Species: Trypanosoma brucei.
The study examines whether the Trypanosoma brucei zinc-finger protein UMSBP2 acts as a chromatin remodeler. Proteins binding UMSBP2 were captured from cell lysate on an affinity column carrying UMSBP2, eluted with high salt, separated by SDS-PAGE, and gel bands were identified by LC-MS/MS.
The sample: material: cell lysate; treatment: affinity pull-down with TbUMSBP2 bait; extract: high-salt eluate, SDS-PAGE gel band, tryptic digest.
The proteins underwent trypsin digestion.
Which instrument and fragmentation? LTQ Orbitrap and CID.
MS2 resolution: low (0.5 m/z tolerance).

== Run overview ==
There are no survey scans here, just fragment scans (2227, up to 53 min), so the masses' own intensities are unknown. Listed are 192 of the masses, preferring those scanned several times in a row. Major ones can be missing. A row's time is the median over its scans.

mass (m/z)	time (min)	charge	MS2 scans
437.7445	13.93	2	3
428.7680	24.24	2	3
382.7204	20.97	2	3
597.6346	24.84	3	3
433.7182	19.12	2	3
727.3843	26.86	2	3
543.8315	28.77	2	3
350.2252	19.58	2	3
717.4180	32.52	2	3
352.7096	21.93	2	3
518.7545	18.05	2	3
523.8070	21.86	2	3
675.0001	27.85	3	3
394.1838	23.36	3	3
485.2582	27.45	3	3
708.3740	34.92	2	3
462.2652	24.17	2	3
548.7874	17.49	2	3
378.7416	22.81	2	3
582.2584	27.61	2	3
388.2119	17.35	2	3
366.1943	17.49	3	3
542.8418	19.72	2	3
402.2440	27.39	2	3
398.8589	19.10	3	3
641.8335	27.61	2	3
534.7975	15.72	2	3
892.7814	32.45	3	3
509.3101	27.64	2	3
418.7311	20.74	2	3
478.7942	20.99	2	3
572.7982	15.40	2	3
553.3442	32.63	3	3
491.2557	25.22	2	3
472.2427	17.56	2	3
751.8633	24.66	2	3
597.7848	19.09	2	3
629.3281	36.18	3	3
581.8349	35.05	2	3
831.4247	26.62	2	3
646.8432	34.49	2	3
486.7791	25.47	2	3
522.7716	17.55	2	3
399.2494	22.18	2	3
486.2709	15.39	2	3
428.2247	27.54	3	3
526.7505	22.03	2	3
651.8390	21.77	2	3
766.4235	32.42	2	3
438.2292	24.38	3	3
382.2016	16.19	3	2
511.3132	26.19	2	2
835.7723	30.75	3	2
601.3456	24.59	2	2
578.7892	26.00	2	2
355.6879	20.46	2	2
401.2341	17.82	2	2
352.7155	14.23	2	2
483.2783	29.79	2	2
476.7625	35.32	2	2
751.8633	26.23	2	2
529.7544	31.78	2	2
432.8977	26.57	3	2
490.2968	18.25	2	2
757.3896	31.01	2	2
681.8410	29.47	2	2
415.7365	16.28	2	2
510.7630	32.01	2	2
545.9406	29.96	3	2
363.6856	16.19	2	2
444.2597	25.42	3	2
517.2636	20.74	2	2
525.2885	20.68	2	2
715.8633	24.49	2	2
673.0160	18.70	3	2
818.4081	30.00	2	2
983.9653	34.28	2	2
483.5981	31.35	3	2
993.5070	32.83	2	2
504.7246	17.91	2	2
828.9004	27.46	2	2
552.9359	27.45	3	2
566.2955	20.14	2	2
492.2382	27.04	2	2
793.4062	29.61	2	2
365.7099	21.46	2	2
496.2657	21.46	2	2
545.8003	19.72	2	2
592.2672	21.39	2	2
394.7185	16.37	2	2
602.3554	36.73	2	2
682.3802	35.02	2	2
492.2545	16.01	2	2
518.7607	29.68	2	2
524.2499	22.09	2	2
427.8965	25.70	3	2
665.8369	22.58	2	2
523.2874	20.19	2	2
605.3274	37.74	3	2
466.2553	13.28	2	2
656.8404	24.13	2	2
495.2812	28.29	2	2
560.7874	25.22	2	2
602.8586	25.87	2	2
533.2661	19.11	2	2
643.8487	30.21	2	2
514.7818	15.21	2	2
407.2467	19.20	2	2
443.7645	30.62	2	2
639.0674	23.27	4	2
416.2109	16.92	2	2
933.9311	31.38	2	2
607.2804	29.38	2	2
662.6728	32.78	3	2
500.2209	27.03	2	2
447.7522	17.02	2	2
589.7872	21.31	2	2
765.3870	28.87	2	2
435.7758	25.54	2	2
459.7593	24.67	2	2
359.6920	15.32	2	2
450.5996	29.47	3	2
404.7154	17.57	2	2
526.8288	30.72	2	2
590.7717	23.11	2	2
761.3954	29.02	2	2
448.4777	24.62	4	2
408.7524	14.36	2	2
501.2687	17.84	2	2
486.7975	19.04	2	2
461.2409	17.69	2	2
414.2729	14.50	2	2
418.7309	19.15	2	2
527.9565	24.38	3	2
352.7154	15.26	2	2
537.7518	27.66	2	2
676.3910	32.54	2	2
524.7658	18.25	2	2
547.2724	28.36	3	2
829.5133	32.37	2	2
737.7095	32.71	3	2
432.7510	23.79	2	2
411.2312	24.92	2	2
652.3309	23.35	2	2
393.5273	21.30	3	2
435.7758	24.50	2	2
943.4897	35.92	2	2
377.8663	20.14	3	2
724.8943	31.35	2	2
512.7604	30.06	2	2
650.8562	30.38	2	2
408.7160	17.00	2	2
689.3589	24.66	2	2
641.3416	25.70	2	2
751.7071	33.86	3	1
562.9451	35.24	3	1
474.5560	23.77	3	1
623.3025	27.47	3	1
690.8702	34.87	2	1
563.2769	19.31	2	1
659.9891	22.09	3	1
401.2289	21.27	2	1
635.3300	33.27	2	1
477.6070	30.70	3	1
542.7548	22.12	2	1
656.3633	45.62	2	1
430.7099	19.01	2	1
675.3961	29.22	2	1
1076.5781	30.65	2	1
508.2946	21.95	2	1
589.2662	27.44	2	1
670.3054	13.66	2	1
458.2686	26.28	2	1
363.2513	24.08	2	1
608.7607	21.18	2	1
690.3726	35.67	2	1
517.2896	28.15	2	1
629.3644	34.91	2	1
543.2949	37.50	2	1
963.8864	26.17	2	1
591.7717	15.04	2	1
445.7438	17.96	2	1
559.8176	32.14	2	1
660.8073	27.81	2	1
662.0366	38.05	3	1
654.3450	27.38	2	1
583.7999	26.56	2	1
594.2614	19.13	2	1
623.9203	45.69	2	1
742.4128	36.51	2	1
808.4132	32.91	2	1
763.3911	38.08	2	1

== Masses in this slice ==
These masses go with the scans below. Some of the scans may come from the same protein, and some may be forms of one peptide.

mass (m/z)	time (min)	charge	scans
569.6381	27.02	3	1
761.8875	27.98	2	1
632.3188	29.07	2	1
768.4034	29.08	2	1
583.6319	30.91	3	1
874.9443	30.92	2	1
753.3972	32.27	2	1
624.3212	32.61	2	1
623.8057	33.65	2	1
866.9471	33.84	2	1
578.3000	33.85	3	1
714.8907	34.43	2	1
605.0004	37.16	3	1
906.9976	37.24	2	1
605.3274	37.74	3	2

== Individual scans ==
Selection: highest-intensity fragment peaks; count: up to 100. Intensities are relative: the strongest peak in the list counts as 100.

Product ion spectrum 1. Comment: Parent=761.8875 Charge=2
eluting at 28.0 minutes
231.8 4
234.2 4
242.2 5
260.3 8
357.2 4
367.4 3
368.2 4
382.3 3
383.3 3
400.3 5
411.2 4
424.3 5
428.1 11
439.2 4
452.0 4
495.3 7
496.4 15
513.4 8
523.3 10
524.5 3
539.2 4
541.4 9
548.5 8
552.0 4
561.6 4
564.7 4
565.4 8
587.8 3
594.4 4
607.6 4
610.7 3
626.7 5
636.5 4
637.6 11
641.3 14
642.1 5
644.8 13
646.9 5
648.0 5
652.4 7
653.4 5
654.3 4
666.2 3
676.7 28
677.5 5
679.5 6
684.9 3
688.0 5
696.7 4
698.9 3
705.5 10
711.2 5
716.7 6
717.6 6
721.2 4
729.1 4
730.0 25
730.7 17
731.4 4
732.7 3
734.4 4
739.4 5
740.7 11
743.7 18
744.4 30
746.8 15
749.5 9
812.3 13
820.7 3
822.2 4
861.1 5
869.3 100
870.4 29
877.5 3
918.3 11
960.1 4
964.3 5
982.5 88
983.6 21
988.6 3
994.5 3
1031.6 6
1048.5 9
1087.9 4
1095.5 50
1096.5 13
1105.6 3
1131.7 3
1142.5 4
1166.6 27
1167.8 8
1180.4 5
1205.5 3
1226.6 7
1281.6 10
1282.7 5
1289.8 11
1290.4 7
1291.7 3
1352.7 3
Fragment annotation: y2 at 234.2, y5 at 565.4, y6 at 652.4, y7 at 812.3, y8 at 869.3, y9 at 982.5, y10 at 1095.5, y11 at 1166.6, y12 at 1281.6, y12++ at 641.3, y13 at 1352.7, y13++ at 676.7, y14++ at 705.5, b3 at 242.2, b4 at 357.2, b5 at 428.1, b6 at 541.4, b11 at 1105.6, b5-NH3 at 411.2, b6-H2O at 523.3, a6 at 513.4, b6-H2O 13C at 524.5, y8 13C at 870.4, y9 13C at 983.6, y10 13C at 1096.5, y11 13C at 1167.8, y12 13C at 1282.7
First choice: LGAN(deam)AILGC(cam)SM(ox)AISK (firm, 99%)
From: phosphopyruvate hydratase (Tb10.70.4740, Q38BV6)

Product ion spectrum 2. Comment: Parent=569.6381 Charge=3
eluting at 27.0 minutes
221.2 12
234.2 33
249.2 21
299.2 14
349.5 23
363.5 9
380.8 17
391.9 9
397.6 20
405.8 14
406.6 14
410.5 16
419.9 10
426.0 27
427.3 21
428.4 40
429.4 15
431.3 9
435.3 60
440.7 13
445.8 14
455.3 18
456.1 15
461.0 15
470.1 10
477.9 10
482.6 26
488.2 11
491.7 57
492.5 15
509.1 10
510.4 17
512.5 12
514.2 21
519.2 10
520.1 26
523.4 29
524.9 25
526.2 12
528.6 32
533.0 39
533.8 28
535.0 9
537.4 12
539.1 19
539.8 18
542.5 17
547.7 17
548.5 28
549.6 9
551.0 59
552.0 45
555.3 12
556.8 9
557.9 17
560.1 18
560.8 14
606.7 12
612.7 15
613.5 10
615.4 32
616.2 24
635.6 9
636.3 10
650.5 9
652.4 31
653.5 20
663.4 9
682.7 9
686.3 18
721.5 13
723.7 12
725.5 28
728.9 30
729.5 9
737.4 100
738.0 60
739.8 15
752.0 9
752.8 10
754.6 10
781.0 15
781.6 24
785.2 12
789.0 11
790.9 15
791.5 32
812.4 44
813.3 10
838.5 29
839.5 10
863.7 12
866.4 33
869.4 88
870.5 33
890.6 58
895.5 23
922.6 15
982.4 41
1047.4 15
Against scan 1, the neutral mass is about 184.13 Da heavier. Shared peaks include that scan's y2, y6, y7, y8 and y9. Moved by the same mass: that scan's b6 to 725.5 (b8 here).
Fragment annotation: y2 at 234.2, y6 at 652.4, y7 at 812.4, y8 at 869.4, y8++ at 435.3, y9 at 982.4, y9++ at 491.7, y10++ at 548.5, y16+++ at 551.0, b3 at 299.2, b5 at 427.3, b8 at 725.5, b8++ at 363.5, b9 at 838.5, b9++ at 419.9, b10 at 895.5, b11++ at 528.6, b15++ at 737.4, b16++ at 781.0, y7 13C at 813.3, b9 13C at 839.5, y8 13C at 870.5
First choice: GKLGANAILGC(cam)SM(ox)AISK (firm, 99%)
From: phosphopyruvate hydratase (Tb10.70.4740, Q38BV6)

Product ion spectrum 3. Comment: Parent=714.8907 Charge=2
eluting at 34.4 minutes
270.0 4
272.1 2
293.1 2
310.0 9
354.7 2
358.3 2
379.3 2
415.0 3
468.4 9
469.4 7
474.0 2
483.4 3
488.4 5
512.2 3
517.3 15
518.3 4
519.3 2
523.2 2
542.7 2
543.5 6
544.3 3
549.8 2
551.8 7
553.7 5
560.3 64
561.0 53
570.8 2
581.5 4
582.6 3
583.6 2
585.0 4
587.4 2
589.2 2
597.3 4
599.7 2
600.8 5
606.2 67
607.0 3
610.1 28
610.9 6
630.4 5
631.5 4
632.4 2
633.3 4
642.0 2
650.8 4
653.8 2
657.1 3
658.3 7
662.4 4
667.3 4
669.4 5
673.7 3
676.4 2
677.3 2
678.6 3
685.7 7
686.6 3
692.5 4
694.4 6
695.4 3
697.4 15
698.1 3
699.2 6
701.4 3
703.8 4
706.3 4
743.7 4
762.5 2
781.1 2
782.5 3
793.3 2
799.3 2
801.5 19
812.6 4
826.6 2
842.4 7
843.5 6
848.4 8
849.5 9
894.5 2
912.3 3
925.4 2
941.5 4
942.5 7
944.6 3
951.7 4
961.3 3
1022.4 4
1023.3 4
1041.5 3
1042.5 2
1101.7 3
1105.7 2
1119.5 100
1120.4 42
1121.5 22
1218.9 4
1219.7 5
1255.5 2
Fragment annotation: y5 at 488.4, y6 at 587.4, y7 at 701.4, y8 at 848.4, y9 at 1022.4, y10 at 1119.5, y10++ at 560.3, y11++ at 610.1, b3 at 310.0, b7 at 842.4, b8 at 941.5, a4 at 379.3, y10 13C at 1120.4
First choice: LPVPC(pam)FNVINGGK (good, 90%)
From: phosphopyruvate hydratase (Tb10.70.4740, Q38BV6)

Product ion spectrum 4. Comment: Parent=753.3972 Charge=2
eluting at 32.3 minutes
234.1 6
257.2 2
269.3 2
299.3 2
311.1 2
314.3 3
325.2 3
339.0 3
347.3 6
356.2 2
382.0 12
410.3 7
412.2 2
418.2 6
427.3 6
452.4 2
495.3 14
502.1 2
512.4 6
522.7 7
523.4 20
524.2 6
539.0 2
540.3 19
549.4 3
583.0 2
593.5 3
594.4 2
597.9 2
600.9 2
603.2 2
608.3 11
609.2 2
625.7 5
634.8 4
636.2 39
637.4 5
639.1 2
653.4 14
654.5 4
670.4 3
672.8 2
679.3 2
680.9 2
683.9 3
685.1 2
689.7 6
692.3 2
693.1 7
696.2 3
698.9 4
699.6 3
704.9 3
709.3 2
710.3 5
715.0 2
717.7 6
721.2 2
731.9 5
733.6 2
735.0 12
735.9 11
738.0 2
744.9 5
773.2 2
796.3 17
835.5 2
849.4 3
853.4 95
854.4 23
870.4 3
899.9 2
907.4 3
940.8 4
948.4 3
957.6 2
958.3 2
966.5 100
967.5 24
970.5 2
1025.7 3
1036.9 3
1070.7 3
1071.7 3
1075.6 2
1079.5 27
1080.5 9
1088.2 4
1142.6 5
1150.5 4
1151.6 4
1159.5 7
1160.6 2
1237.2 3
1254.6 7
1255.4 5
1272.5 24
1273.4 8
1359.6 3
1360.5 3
Fragment annotation: y2 at 234.1, y3 at 347.3, y4 at 418.2, y5 at 549.4, y6 at 636.2, y7 at 796.3, y8 at 853.4, y9 at 966.5, y10 at 1079.5, y11 at 1150.5, b6 at 540.3, b7 at 653.4, b8 at 710.3, b9 at 870.4, b12 at 1159.5, b13 at 1272.5, b14 at 1359.6, y9-H2O at 948.4, b5-NH3 at 410.3, b6-NH3 at 523.4, b12-NH3 at 1142.6, b13-H2O at 1254.6, a6 at 512.4, b6-NH3 13C at 524.2, y6 13C at 637.4, b7 13C at 654.5, y8 13C at 854.4, y9 13C at 967.5, y10 13C at 1080.5, y11 13C at 1151.6, b12 13C at 1160.6, b13-H2O 13C at 1255.4, b13 13C at 1273.4, b14 13C at 1360.5
First choice: LGANAILGC(cam)SMAISK (firm, 99%)
From: phosphopyruvate hydratase (Tb10.70.4740, Q38BV6)

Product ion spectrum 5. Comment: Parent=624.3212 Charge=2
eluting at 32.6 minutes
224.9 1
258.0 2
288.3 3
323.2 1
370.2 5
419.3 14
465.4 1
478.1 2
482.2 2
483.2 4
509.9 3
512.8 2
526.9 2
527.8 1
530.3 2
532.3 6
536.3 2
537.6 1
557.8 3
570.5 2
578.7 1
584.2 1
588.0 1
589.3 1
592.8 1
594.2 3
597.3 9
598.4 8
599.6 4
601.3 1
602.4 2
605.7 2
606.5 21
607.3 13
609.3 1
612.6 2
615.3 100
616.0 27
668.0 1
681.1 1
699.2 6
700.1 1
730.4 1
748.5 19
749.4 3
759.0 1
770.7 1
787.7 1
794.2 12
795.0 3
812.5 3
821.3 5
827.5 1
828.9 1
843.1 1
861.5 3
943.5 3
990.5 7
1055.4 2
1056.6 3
Fragment annotation: y2 at 288.3, y3 at 419.3, y4 at 532.3, y6 at 748.5, y7 at 861.5, y8 at 990.5, b3-NH3 at 370.2, b4-NH3 at 483.2, b5-H2O at 597.3, b6-NH3 at 699.2, b7-NH3 at 812.5, b8-NH3 at 943.5, b9-NH3 at 1056.6, b6-NH3 13C at 700.1, y6 13C at 749.4
First choice: QEELDTLMLR (firm, 99%)
From: phosphopyruvate hydratase (Tb10.70.4740, Q38BV6)

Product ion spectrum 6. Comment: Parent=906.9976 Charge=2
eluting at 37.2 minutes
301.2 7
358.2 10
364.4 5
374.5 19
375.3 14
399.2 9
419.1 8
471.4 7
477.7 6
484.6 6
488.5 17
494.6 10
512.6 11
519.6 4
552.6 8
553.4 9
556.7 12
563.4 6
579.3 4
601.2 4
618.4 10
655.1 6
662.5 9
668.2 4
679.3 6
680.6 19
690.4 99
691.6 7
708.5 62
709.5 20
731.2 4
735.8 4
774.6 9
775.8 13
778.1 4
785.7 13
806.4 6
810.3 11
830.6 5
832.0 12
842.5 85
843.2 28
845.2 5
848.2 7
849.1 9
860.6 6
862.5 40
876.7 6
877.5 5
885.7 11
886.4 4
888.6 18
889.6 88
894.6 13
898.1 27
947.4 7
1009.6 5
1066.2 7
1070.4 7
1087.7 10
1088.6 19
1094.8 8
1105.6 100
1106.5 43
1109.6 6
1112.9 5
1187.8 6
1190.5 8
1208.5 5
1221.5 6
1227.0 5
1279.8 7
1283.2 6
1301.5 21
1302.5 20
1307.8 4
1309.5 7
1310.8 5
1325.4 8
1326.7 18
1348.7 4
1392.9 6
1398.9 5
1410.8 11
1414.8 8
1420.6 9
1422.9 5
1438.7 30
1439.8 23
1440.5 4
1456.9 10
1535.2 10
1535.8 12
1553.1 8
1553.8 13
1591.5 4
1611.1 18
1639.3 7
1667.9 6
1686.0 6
Fragment annotation: y5 at 488.5, y10 at 1105.6, y10++ at 553.4, y12 at 1301.5, y13 at 1414.8, y15++ at 842.5, b3 at 399.2, b6 at 708.5, b12 at 1438.7, y4-NH3 at 358.2, y5-NH3 at 471.4, y8-H2O at 830.6, y10-NH3 at 1088.6, b6-H2O at 690.4, b8-H2O at 947.4, b9-H2O at 1094.8, b10-H2O at 1208.5, b11-H2O at 1307.8, b13-NH3 at 1535.8, a6 at 680.6, a12 at 1410.8, p-H2O++ at 898.1, b6 13C at 709.5, y10 13C at 1106.5, y12 13C at 1302.5, b12 13C at 1439.8
First choice: ELRLPVPC(cam)FNVINGGK (firm, 99%)
From: phosphopyruvate hydratase (Tb10.70.4740, Q38BV6)

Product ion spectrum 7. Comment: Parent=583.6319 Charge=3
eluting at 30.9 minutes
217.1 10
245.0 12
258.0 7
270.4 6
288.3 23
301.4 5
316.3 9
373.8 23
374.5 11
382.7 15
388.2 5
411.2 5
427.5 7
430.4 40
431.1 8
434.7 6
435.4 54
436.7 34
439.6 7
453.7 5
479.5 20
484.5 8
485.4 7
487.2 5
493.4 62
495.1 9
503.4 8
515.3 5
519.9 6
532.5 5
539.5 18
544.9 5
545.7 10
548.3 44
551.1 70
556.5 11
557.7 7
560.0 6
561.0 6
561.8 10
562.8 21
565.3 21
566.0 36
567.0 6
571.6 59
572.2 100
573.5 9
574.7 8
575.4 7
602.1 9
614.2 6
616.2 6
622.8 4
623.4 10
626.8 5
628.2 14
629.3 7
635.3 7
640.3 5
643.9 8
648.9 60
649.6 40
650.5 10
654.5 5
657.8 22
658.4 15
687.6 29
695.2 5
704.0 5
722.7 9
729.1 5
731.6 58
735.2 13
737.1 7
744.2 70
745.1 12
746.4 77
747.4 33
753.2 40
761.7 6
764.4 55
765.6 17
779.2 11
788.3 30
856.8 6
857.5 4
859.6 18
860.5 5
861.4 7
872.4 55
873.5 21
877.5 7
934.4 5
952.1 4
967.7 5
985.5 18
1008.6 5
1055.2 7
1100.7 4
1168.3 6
Fragment annotation: y2 at 288.3, y3 at 435.4, y4 at 548.3, y5 at 649.6, y6 at 764.4, y6++ at 382.7, y7 at 877.5, y12++ at 753.2, y13+++ at 545.7, b2 at 245.0, b5 at 614.2, b7 at 872.4, b7++ at 436.7, b8 at 985.5, b8++ at 493.4, b9 at 1100.7, b9++ at 551.1, b11++ at 657.8, b12++ at 731.6, b13++ at 788.3, y10-H2O++ at 623.4, b8-H2O++ at 484.5, a2 at 217.1, y5 13C at 650.5, y6 13C at 765.6, b7 13C at 873.5
First choice: DELKQEELDTLM(ox)LR (firm, 99%)
From: phosphopyruvate hydratase (Tb10.70.4740, Q38BV6)

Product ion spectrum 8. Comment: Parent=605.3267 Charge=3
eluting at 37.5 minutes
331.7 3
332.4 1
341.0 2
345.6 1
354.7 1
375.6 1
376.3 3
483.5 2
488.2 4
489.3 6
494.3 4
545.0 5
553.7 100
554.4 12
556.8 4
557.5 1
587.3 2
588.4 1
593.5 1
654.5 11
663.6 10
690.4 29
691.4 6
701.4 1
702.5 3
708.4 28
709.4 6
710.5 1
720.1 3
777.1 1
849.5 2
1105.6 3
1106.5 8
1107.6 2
Fragment annotation: y4 at 376.3, y5 at 489.3, y7 at 702.5, y8 at 849.5, y10 at 1106.5, y10++ at 553.7, b9++ at 556.8, b11++ at 663.6, b12++ at 720.1, y10-H2O++ at 545.0, b4-H2O at 494.3, b6-H2O at 690.4, b11-H2O++ at 654.5, b6 or y13++ at 708.4, y10 13C at 1107.6
First choice: ELRLPVPC(cam)FNVIN(deam)GGK (fair, 80%)
From: phosphopyruvate hydratase (Tb10.70.4740, Q38BV6), if the peptide is right

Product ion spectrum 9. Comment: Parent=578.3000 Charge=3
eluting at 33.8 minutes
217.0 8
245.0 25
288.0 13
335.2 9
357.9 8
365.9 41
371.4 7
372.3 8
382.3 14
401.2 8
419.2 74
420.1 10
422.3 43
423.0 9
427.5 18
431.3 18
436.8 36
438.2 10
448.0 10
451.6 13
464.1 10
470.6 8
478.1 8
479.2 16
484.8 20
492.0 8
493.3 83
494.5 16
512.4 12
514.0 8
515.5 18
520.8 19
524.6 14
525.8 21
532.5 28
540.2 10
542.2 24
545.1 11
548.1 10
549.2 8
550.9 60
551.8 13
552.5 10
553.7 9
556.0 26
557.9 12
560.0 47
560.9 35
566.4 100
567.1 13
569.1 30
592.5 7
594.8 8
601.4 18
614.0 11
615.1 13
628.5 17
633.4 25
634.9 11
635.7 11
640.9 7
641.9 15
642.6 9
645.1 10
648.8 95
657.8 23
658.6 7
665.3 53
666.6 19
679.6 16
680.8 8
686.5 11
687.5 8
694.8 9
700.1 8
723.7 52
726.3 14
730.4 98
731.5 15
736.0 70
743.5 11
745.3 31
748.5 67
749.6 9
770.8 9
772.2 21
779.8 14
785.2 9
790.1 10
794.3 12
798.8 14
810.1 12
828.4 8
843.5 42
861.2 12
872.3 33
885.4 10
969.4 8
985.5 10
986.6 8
Compared with scan 7, the neutral mass is about 16.00 Da lighter. Shared peaks include that scan's b2, b7, b7++, b8, b8++, b9++, b11++ and y2. Shifted by that mass, divided by the ion's charge: scan 7's b12++ to 723.7, b13++ to 779.8, y3 to 419.2, y5 to 633.4, y6 to 748.5.
Fragment annotation: y2 at 288.0, y3 at 419.2, y5 at 633.4, y6 at 748.5, y7++ at 431.3, y12++ at 745.3, b2 at 245.0, b3 at 357.9, b6 at 743.5, b6++ at 372.3, b7 at 872.3, b7++ at 436.8, b8 at 985.5, b8++ at 493.3, b9++ at 550.9, b10++ at 601.4, b11++ at 657.8, b12++ at 723.7, b13++ at 779.8, b10-H2O++ at 592.5, a2 at 217.0, y3 13C at 420.1, y6 13C at 749.6, b8 13C at 986.6
First choice: DELKQEELDTLMLR (firm, 99%)
From: phosphopyruvate hydratase (Tb10.70.4740, Q38BV6)

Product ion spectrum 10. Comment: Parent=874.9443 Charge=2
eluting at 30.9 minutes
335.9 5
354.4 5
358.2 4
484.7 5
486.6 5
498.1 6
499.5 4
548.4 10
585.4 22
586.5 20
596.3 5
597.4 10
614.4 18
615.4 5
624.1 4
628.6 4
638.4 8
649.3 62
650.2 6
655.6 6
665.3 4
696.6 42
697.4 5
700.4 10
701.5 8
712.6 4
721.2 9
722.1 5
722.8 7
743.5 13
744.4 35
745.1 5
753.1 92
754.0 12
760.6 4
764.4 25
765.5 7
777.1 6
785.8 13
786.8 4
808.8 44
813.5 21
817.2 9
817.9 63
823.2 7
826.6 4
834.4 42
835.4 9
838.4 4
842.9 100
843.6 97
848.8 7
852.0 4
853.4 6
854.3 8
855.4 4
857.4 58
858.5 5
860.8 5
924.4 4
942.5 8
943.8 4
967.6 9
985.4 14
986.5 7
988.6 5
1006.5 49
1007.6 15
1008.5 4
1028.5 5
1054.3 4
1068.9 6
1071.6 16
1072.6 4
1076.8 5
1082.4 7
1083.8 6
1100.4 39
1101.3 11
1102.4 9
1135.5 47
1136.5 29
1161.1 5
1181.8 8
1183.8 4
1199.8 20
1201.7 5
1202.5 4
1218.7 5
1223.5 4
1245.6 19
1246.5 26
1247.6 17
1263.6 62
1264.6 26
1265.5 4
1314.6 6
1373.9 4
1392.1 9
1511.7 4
Same neutral mass as scan 7, at another charge and at about the same time. The peaks in common include scan 7's b5, b8, b9, y4, y5, y6 and y12++.
Fragment annotation: y4 at 548.4, y5 at 649.3, y6 at 764.4, y8 at 1006.5, y9 at 1135.5, y10 at 1263.6, y11++ at 696.6, y12++ at 753.1, y13++ at 817.9, b3 at 358.2, b5 at 614.4, b6 at 743.5, b8 at 985.4, b9 at 1100.4, b10 at 1201.7, b11 at 1314.6, y8-H2O at 988.6, y10-H2O at 1245.6, y10-NH3 at 1246.5, b5-H2O at 596.3, b5-NH3 at 597.4, b7-H2O at 854.3, b8-H2O at 967.6, b9-H2O at 1082.4, b5 13C at 615.4, y5 13C at 650.2, y6 13C at 765.5, b8 13C at 986.5, y8 13C at 1007.6, b9 13C at 1101.3, y9 13C at 1136.5, b10 13C at 1202.5, y10-NH3 13C at 1247.6, y10 13C at 1264.6
First choice: DELKQEELDTLM(ox)LR (firm, 99%)
From: phosphopyruvate hydratase (Tb10.70.4740, Q38BV6)

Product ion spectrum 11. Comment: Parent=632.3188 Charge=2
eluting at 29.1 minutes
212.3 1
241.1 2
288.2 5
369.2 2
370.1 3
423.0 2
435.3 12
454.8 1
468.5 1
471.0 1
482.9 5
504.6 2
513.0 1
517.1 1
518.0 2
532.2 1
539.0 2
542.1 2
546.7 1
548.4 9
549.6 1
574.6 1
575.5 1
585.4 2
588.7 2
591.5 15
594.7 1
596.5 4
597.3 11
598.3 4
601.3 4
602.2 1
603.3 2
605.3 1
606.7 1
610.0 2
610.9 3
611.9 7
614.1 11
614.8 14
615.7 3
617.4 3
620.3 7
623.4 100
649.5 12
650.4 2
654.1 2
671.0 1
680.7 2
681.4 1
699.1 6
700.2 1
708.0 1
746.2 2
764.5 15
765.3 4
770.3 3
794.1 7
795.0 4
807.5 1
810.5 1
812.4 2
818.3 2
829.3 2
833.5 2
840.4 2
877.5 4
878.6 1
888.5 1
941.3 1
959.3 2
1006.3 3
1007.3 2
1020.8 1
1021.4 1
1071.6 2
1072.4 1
Relative to scan 5, this peptide measures about 16.00 Da heavier. Recurring here: scan 5's y2. Shifted by that mass: scan 5's y3 to 435.3, y4 to 548.4, y6 to 764.5, y7 to 877.5.
Fragment annotation: y2 at 288.2, y3 at 435.3, y4 at 548.4, y5 at 649.5, y6 at 764.5, y7 at 877.5, b3-NH3 at 370.1, b5-H2O at 597.3, b9-H2O at 1071.6, p-H2O++ at 623.4, y5 13C at 650.4, y6 13C at 765.3, y7 13C at 878.6, b9-H2O 13C at 1072.4
First choice: QEELDTLM(ox)LR (firm, 99%)
From: phosphopyruvate hydratase (Tb10.70.4740, Q38BV6)

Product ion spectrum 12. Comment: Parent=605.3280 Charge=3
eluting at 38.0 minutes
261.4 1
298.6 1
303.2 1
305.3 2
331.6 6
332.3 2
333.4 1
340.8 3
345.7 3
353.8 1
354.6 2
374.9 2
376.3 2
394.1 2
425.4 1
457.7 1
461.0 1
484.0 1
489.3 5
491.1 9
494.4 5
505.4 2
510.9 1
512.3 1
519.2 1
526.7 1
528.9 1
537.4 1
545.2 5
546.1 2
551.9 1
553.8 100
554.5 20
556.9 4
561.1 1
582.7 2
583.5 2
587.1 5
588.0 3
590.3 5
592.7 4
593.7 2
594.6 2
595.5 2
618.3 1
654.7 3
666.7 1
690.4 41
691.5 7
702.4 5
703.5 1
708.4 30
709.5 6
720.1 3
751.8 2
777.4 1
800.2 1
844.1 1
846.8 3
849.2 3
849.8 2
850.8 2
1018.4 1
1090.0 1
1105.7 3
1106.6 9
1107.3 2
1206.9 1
Fragment annotation: y4 at 376.3, y5 at 489.3, y7 at 702.4, y9++ at 505.4, y10 at 1106.6, y10++ at 553.8, b9++ at 556.9, b12++ at 720.1, b4-H2O at 494.4, b6-H2O at 690.4, b6 or y13++ at 708.4, b6-H2O 13C at 691.5, y7 13C at 703.5
First choice: ELRLPVPC(cam)FNVIN(deam)GGK (good, 95%)
From: phosphopyruvate hydratase (Tb10.70.4740, Q38BV6)

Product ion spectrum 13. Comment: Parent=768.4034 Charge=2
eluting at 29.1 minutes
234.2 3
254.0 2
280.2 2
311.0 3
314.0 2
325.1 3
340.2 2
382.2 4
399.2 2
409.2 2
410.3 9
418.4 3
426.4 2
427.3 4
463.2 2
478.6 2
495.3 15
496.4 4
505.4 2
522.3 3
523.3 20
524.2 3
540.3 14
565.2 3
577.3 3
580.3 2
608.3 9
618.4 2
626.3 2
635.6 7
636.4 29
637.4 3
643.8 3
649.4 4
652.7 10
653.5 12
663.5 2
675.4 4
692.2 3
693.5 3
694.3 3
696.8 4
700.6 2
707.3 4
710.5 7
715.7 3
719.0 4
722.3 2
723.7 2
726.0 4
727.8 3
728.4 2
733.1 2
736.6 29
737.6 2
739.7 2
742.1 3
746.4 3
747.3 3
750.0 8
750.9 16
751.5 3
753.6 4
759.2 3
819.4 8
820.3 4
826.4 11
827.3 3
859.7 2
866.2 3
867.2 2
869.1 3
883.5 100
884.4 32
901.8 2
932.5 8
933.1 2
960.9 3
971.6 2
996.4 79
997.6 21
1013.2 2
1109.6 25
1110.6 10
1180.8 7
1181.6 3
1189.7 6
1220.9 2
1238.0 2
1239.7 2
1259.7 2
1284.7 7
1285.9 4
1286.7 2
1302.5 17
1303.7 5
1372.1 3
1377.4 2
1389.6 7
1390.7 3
Against scan 4, this peptide measures about 30.01 Da heavier. Shared peaks include that scan's b6, b7, b8, y2 and y4. Moved by the same mass: that scan's b12 to 1189.7, b13 to 1302.5, b14 to 1389.6, y7 to 826.4, y8 to 883.5.
Fragment annotation: y2 at 234.2, y4 at 418.4, y5 at 565.2, y7 at 826.4, y8 at 883.5, y9 at 996.4, y10 at 1109.6, b5 at 427.3, b6 at 540.3, b7 at 653.5, b8 at 710.5, b10 at 971.6, b12 at 1189.7, b13 at 1302.5, b14 at 1389.6, b5-H2O at 409.2, b5-NH3 at 410.3, b6-H2O at 522.3, b6-NH3 at 523.3, b7-NH3 at 636.4, b8-NH3 at 693.5, b13-H2O at 1284.7, b6-NH3 13C at 524.2, b7-NH3 13C at 637.4, y7 13C at 827.3, y9 13C at 997.6, y10 13C at 1110.6, b13-H2O 13C at 1285.9, b14 13C at 1390.7
First choice: LGANAILGC(pam)SM(ox)AISK (fair, 75%)
From: phosphopyruvate hydratase (Tb10.70.4740, Q38BV6), if the peptide is right

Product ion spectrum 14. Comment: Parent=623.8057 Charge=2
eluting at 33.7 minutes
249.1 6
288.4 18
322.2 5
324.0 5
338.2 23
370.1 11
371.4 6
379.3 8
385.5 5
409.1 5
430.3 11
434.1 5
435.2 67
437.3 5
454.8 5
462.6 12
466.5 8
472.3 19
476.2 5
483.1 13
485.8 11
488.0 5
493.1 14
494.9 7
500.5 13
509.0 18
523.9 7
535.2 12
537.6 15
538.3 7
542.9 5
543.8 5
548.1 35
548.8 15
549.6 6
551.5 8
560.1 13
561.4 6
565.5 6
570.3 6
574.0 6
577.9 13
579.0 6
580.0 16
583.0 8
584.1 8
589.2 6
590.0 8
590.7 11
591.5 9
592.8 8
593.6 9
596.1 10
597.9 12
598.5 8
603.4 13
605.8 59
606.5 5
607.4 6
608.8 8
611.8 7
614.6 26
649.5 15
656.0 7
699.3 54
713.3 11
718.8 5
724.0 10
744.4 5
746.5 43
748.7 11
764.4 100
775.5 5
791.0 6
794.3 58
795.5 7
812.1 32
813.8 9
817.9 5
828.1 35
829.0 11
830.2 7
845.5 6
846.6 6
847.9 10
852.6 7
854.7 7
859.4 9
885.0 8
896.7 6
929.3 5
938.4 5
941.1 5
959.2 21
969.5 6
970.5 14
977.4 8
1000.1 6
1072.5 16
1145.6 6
Compared with scan 11, this peptide measures about 17.03 Da lighter. Shared peaks include that scan's y2, y3, y4, y5 and y6.
Fragment annotation: y2 at 288.4, y3 at 435.2, y4 at 548.1, y5 at 649.5, y6 at 764.4, b3 at 370.1, b4 at 483.1, b6 at 699.3, b9 at 1072.5, y7-H2O at 859.4, b7-H2O at 794.3, p-H2O++ at 614.6
First choice: (pyro)-QEELDTLM(ox)LR (firm, 99%)
From: phosphopyruvate hydratase (Tb10.70.4740, Q38BV6)

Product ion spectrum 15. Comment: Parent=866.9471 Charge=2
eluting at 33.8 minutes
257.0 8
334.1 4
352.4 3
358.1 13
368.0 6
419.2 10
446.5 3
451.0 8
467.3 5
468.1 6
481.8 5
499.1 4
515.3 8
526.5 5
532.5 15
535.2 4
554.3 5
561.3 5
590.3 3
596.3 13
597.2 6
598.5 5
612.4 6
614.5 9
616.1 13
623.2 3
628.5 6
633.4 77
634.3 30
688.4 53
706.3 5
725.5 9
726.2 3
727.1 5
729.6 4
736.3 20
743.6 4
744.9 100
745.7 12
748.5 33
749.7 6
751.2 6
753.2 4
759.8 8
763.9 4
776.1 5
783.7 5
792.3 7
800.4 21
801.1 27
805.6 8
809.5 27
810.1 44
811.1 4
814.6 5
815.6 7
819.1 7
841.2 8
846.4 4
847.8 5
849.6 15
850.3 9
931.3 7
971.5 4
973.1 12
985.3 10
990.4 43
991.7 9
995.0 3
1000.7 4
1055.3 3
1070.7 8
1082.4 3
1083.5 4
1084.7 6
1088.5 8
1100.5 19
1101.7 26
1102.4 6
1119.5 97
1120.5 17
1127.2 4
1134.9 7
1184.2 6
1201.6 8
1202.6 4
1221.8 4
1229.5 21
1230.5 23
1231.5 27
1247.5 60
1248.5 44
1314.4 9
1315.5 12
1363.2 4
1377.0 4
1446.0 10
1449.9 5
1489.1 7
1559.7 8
The same neutral mass as scan 9, in a different charge state and at about the same time. Recurring here: scan 9's b3, b6, b8, y3, y5, y6 and y12++.
Fragment annotation: y3 at 419.2, y4 at 532.5, y5 at 633.4, y6 at 748.5, y8 at 990.4, y9 at 1119.5, y10 at 1247.5, y11++ at 688.4, y12++ at 744.9, y13++ at 809.5, b3 at 358.1, b5 at 614.5, b6 at 743.6, b8 at 985.3, b9 at 1100.5, b10 at 1201.6, y4-NH3 at 515.3, y9-H2O at 1101.7, y10-NH3 at 1230.5, y13-H2O++ at 800.4, b5-H2O at 596.3, b6-H2O at 725.5, b9-H2O at 1082.4, b9-NH3 at 1083.5, y5 13C at 634.3, y9 13C at 1120.5, b10 13C at 1202.6, y10 13C at 1248.5
First choice: DELKQEELDTLMLR (firm, 99%)
From: phosphopyruvate hydratase (Tb10.70.4740, Q38BV6)

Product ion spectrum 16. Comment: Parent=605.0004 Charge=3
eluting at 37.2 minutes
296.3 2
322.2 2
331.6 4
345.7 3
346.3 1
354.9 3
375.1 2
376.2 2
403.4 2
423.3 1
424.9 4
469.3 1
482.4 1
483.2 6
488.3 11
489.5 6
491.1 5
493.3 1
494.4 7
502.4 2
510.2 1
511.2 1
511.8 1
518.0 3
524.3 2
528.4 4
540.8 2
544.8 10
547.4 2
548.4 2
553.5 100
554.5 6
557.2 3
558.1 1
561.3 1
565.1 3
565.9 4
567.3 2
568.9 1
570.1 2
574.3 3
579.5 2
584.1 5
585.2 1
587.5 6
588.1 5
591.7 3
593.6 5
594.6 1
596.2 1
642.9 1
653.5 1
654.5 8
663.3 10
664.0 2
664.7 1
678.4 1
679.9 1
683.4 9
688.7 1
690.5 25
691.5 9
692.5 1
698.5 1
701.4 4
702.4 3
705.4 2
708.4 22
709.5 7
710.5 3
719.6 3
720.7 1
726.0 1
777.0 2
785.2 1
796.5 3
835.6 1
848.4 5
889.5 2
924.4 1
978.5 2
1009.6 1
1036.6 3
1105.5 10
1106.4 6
Same neutral mass as scan 6, in a different charge state and at about the same time. The peaks in common include scan 6's b6, y5, y10 and y10++.
Fragment annotation: y5 at 488.3, y6 at 587.5, y7 at 701.4, y8 at 848.4, y8++ at 424.9, y10 at 1105.5, y10++ at 553.5, b6 at 708.4, b8++ at 483.2, b11++ at 663.3, y7-H2O at 683.4, b4-H2O at 494.4, b6-H2O at 690.5, b6-H2O 13C at 691.5, b6 13C at 709.5, y10 13C at 1106.4
First choice: ELRLPVPC(cam)FNVINGGK (firm, 99%)
From: phosphopyruvate hydratase (Tb10.70.4740, Q38BV6)

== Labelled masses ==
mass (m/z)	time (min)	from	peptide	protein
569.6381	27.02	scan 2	GKLGANAILGC(cam)SM(ox)AISK	phosphopyruvate hydratase (Q38BV6)
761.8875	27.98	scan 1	LGAN(deam)AILGC(cam)SM(ox)AISK	phosphopyruvate hydratase (Q38BV6)
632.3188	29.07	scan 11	QEELDTLM(ox)LR	phosphopyruvate hydratase (Q38BV6)
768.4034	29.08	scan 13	LGANAILGC(pam)SM(ox)AISK (uncertain)	phosphopyruvate hydratase (Q38BV6), if the peptide is right
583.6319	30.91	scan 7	DELKQEELDTLM(ox)LR	phosphopyruvate hydratase (Q38BV6)
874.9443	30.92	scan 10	DELKQEELDTLM(ox)LR	phosphopyruvate hydratase (Q38BV6)
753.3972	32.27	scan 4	LGANAILGC(cam)SMAISK	phosphopyruvate hydratase (Q38BV6)
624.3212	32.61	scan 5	QEELDTLMLR	phosphopyruvate hydratase (Q38BV6)
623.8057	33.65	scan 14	(pyro)-QEELDTLM(ox)LR	phosphopyruvate hydratase (Q38BV6)
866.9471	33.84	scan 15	DELKQEELDTLMLR	phosphopyruvate hydratase (Q38BV6)
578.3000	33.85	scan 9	DELKQEELDTLMLR	phosphopyruvate hydratase (Q38BV6)
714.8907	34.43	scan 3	LPVPC(pam)FNVINGGK	phosphopyruvate hydratase (Q38BV6)
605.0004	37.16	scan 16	ELRLPVPC(cam)FNVINGGK	phosphopyruvate hydratase (Q38BV6)
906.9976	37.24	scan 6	ELRLPVPC(cam)FNVINGGK	phosphopyruvate hydratase (Q38BV6)
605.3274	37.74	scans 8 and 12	ELRLPVPC(cam)FNVIN(deam)GGK	phosphopyruvate hydratase (Q38BV6)

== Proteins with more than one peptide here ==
- Scans 1, 2, 3, 4, 5, 6, 7, 9, 10, 11, 12, 14, 15 and 16: 6 peptides of phosphopyruvate hydratase (Tb10.70.4740, Q38BV6). These scans cover residues 81-94, 102-118 and 140-155 of its 429 residues. Scans 8 and 13 may belong here too.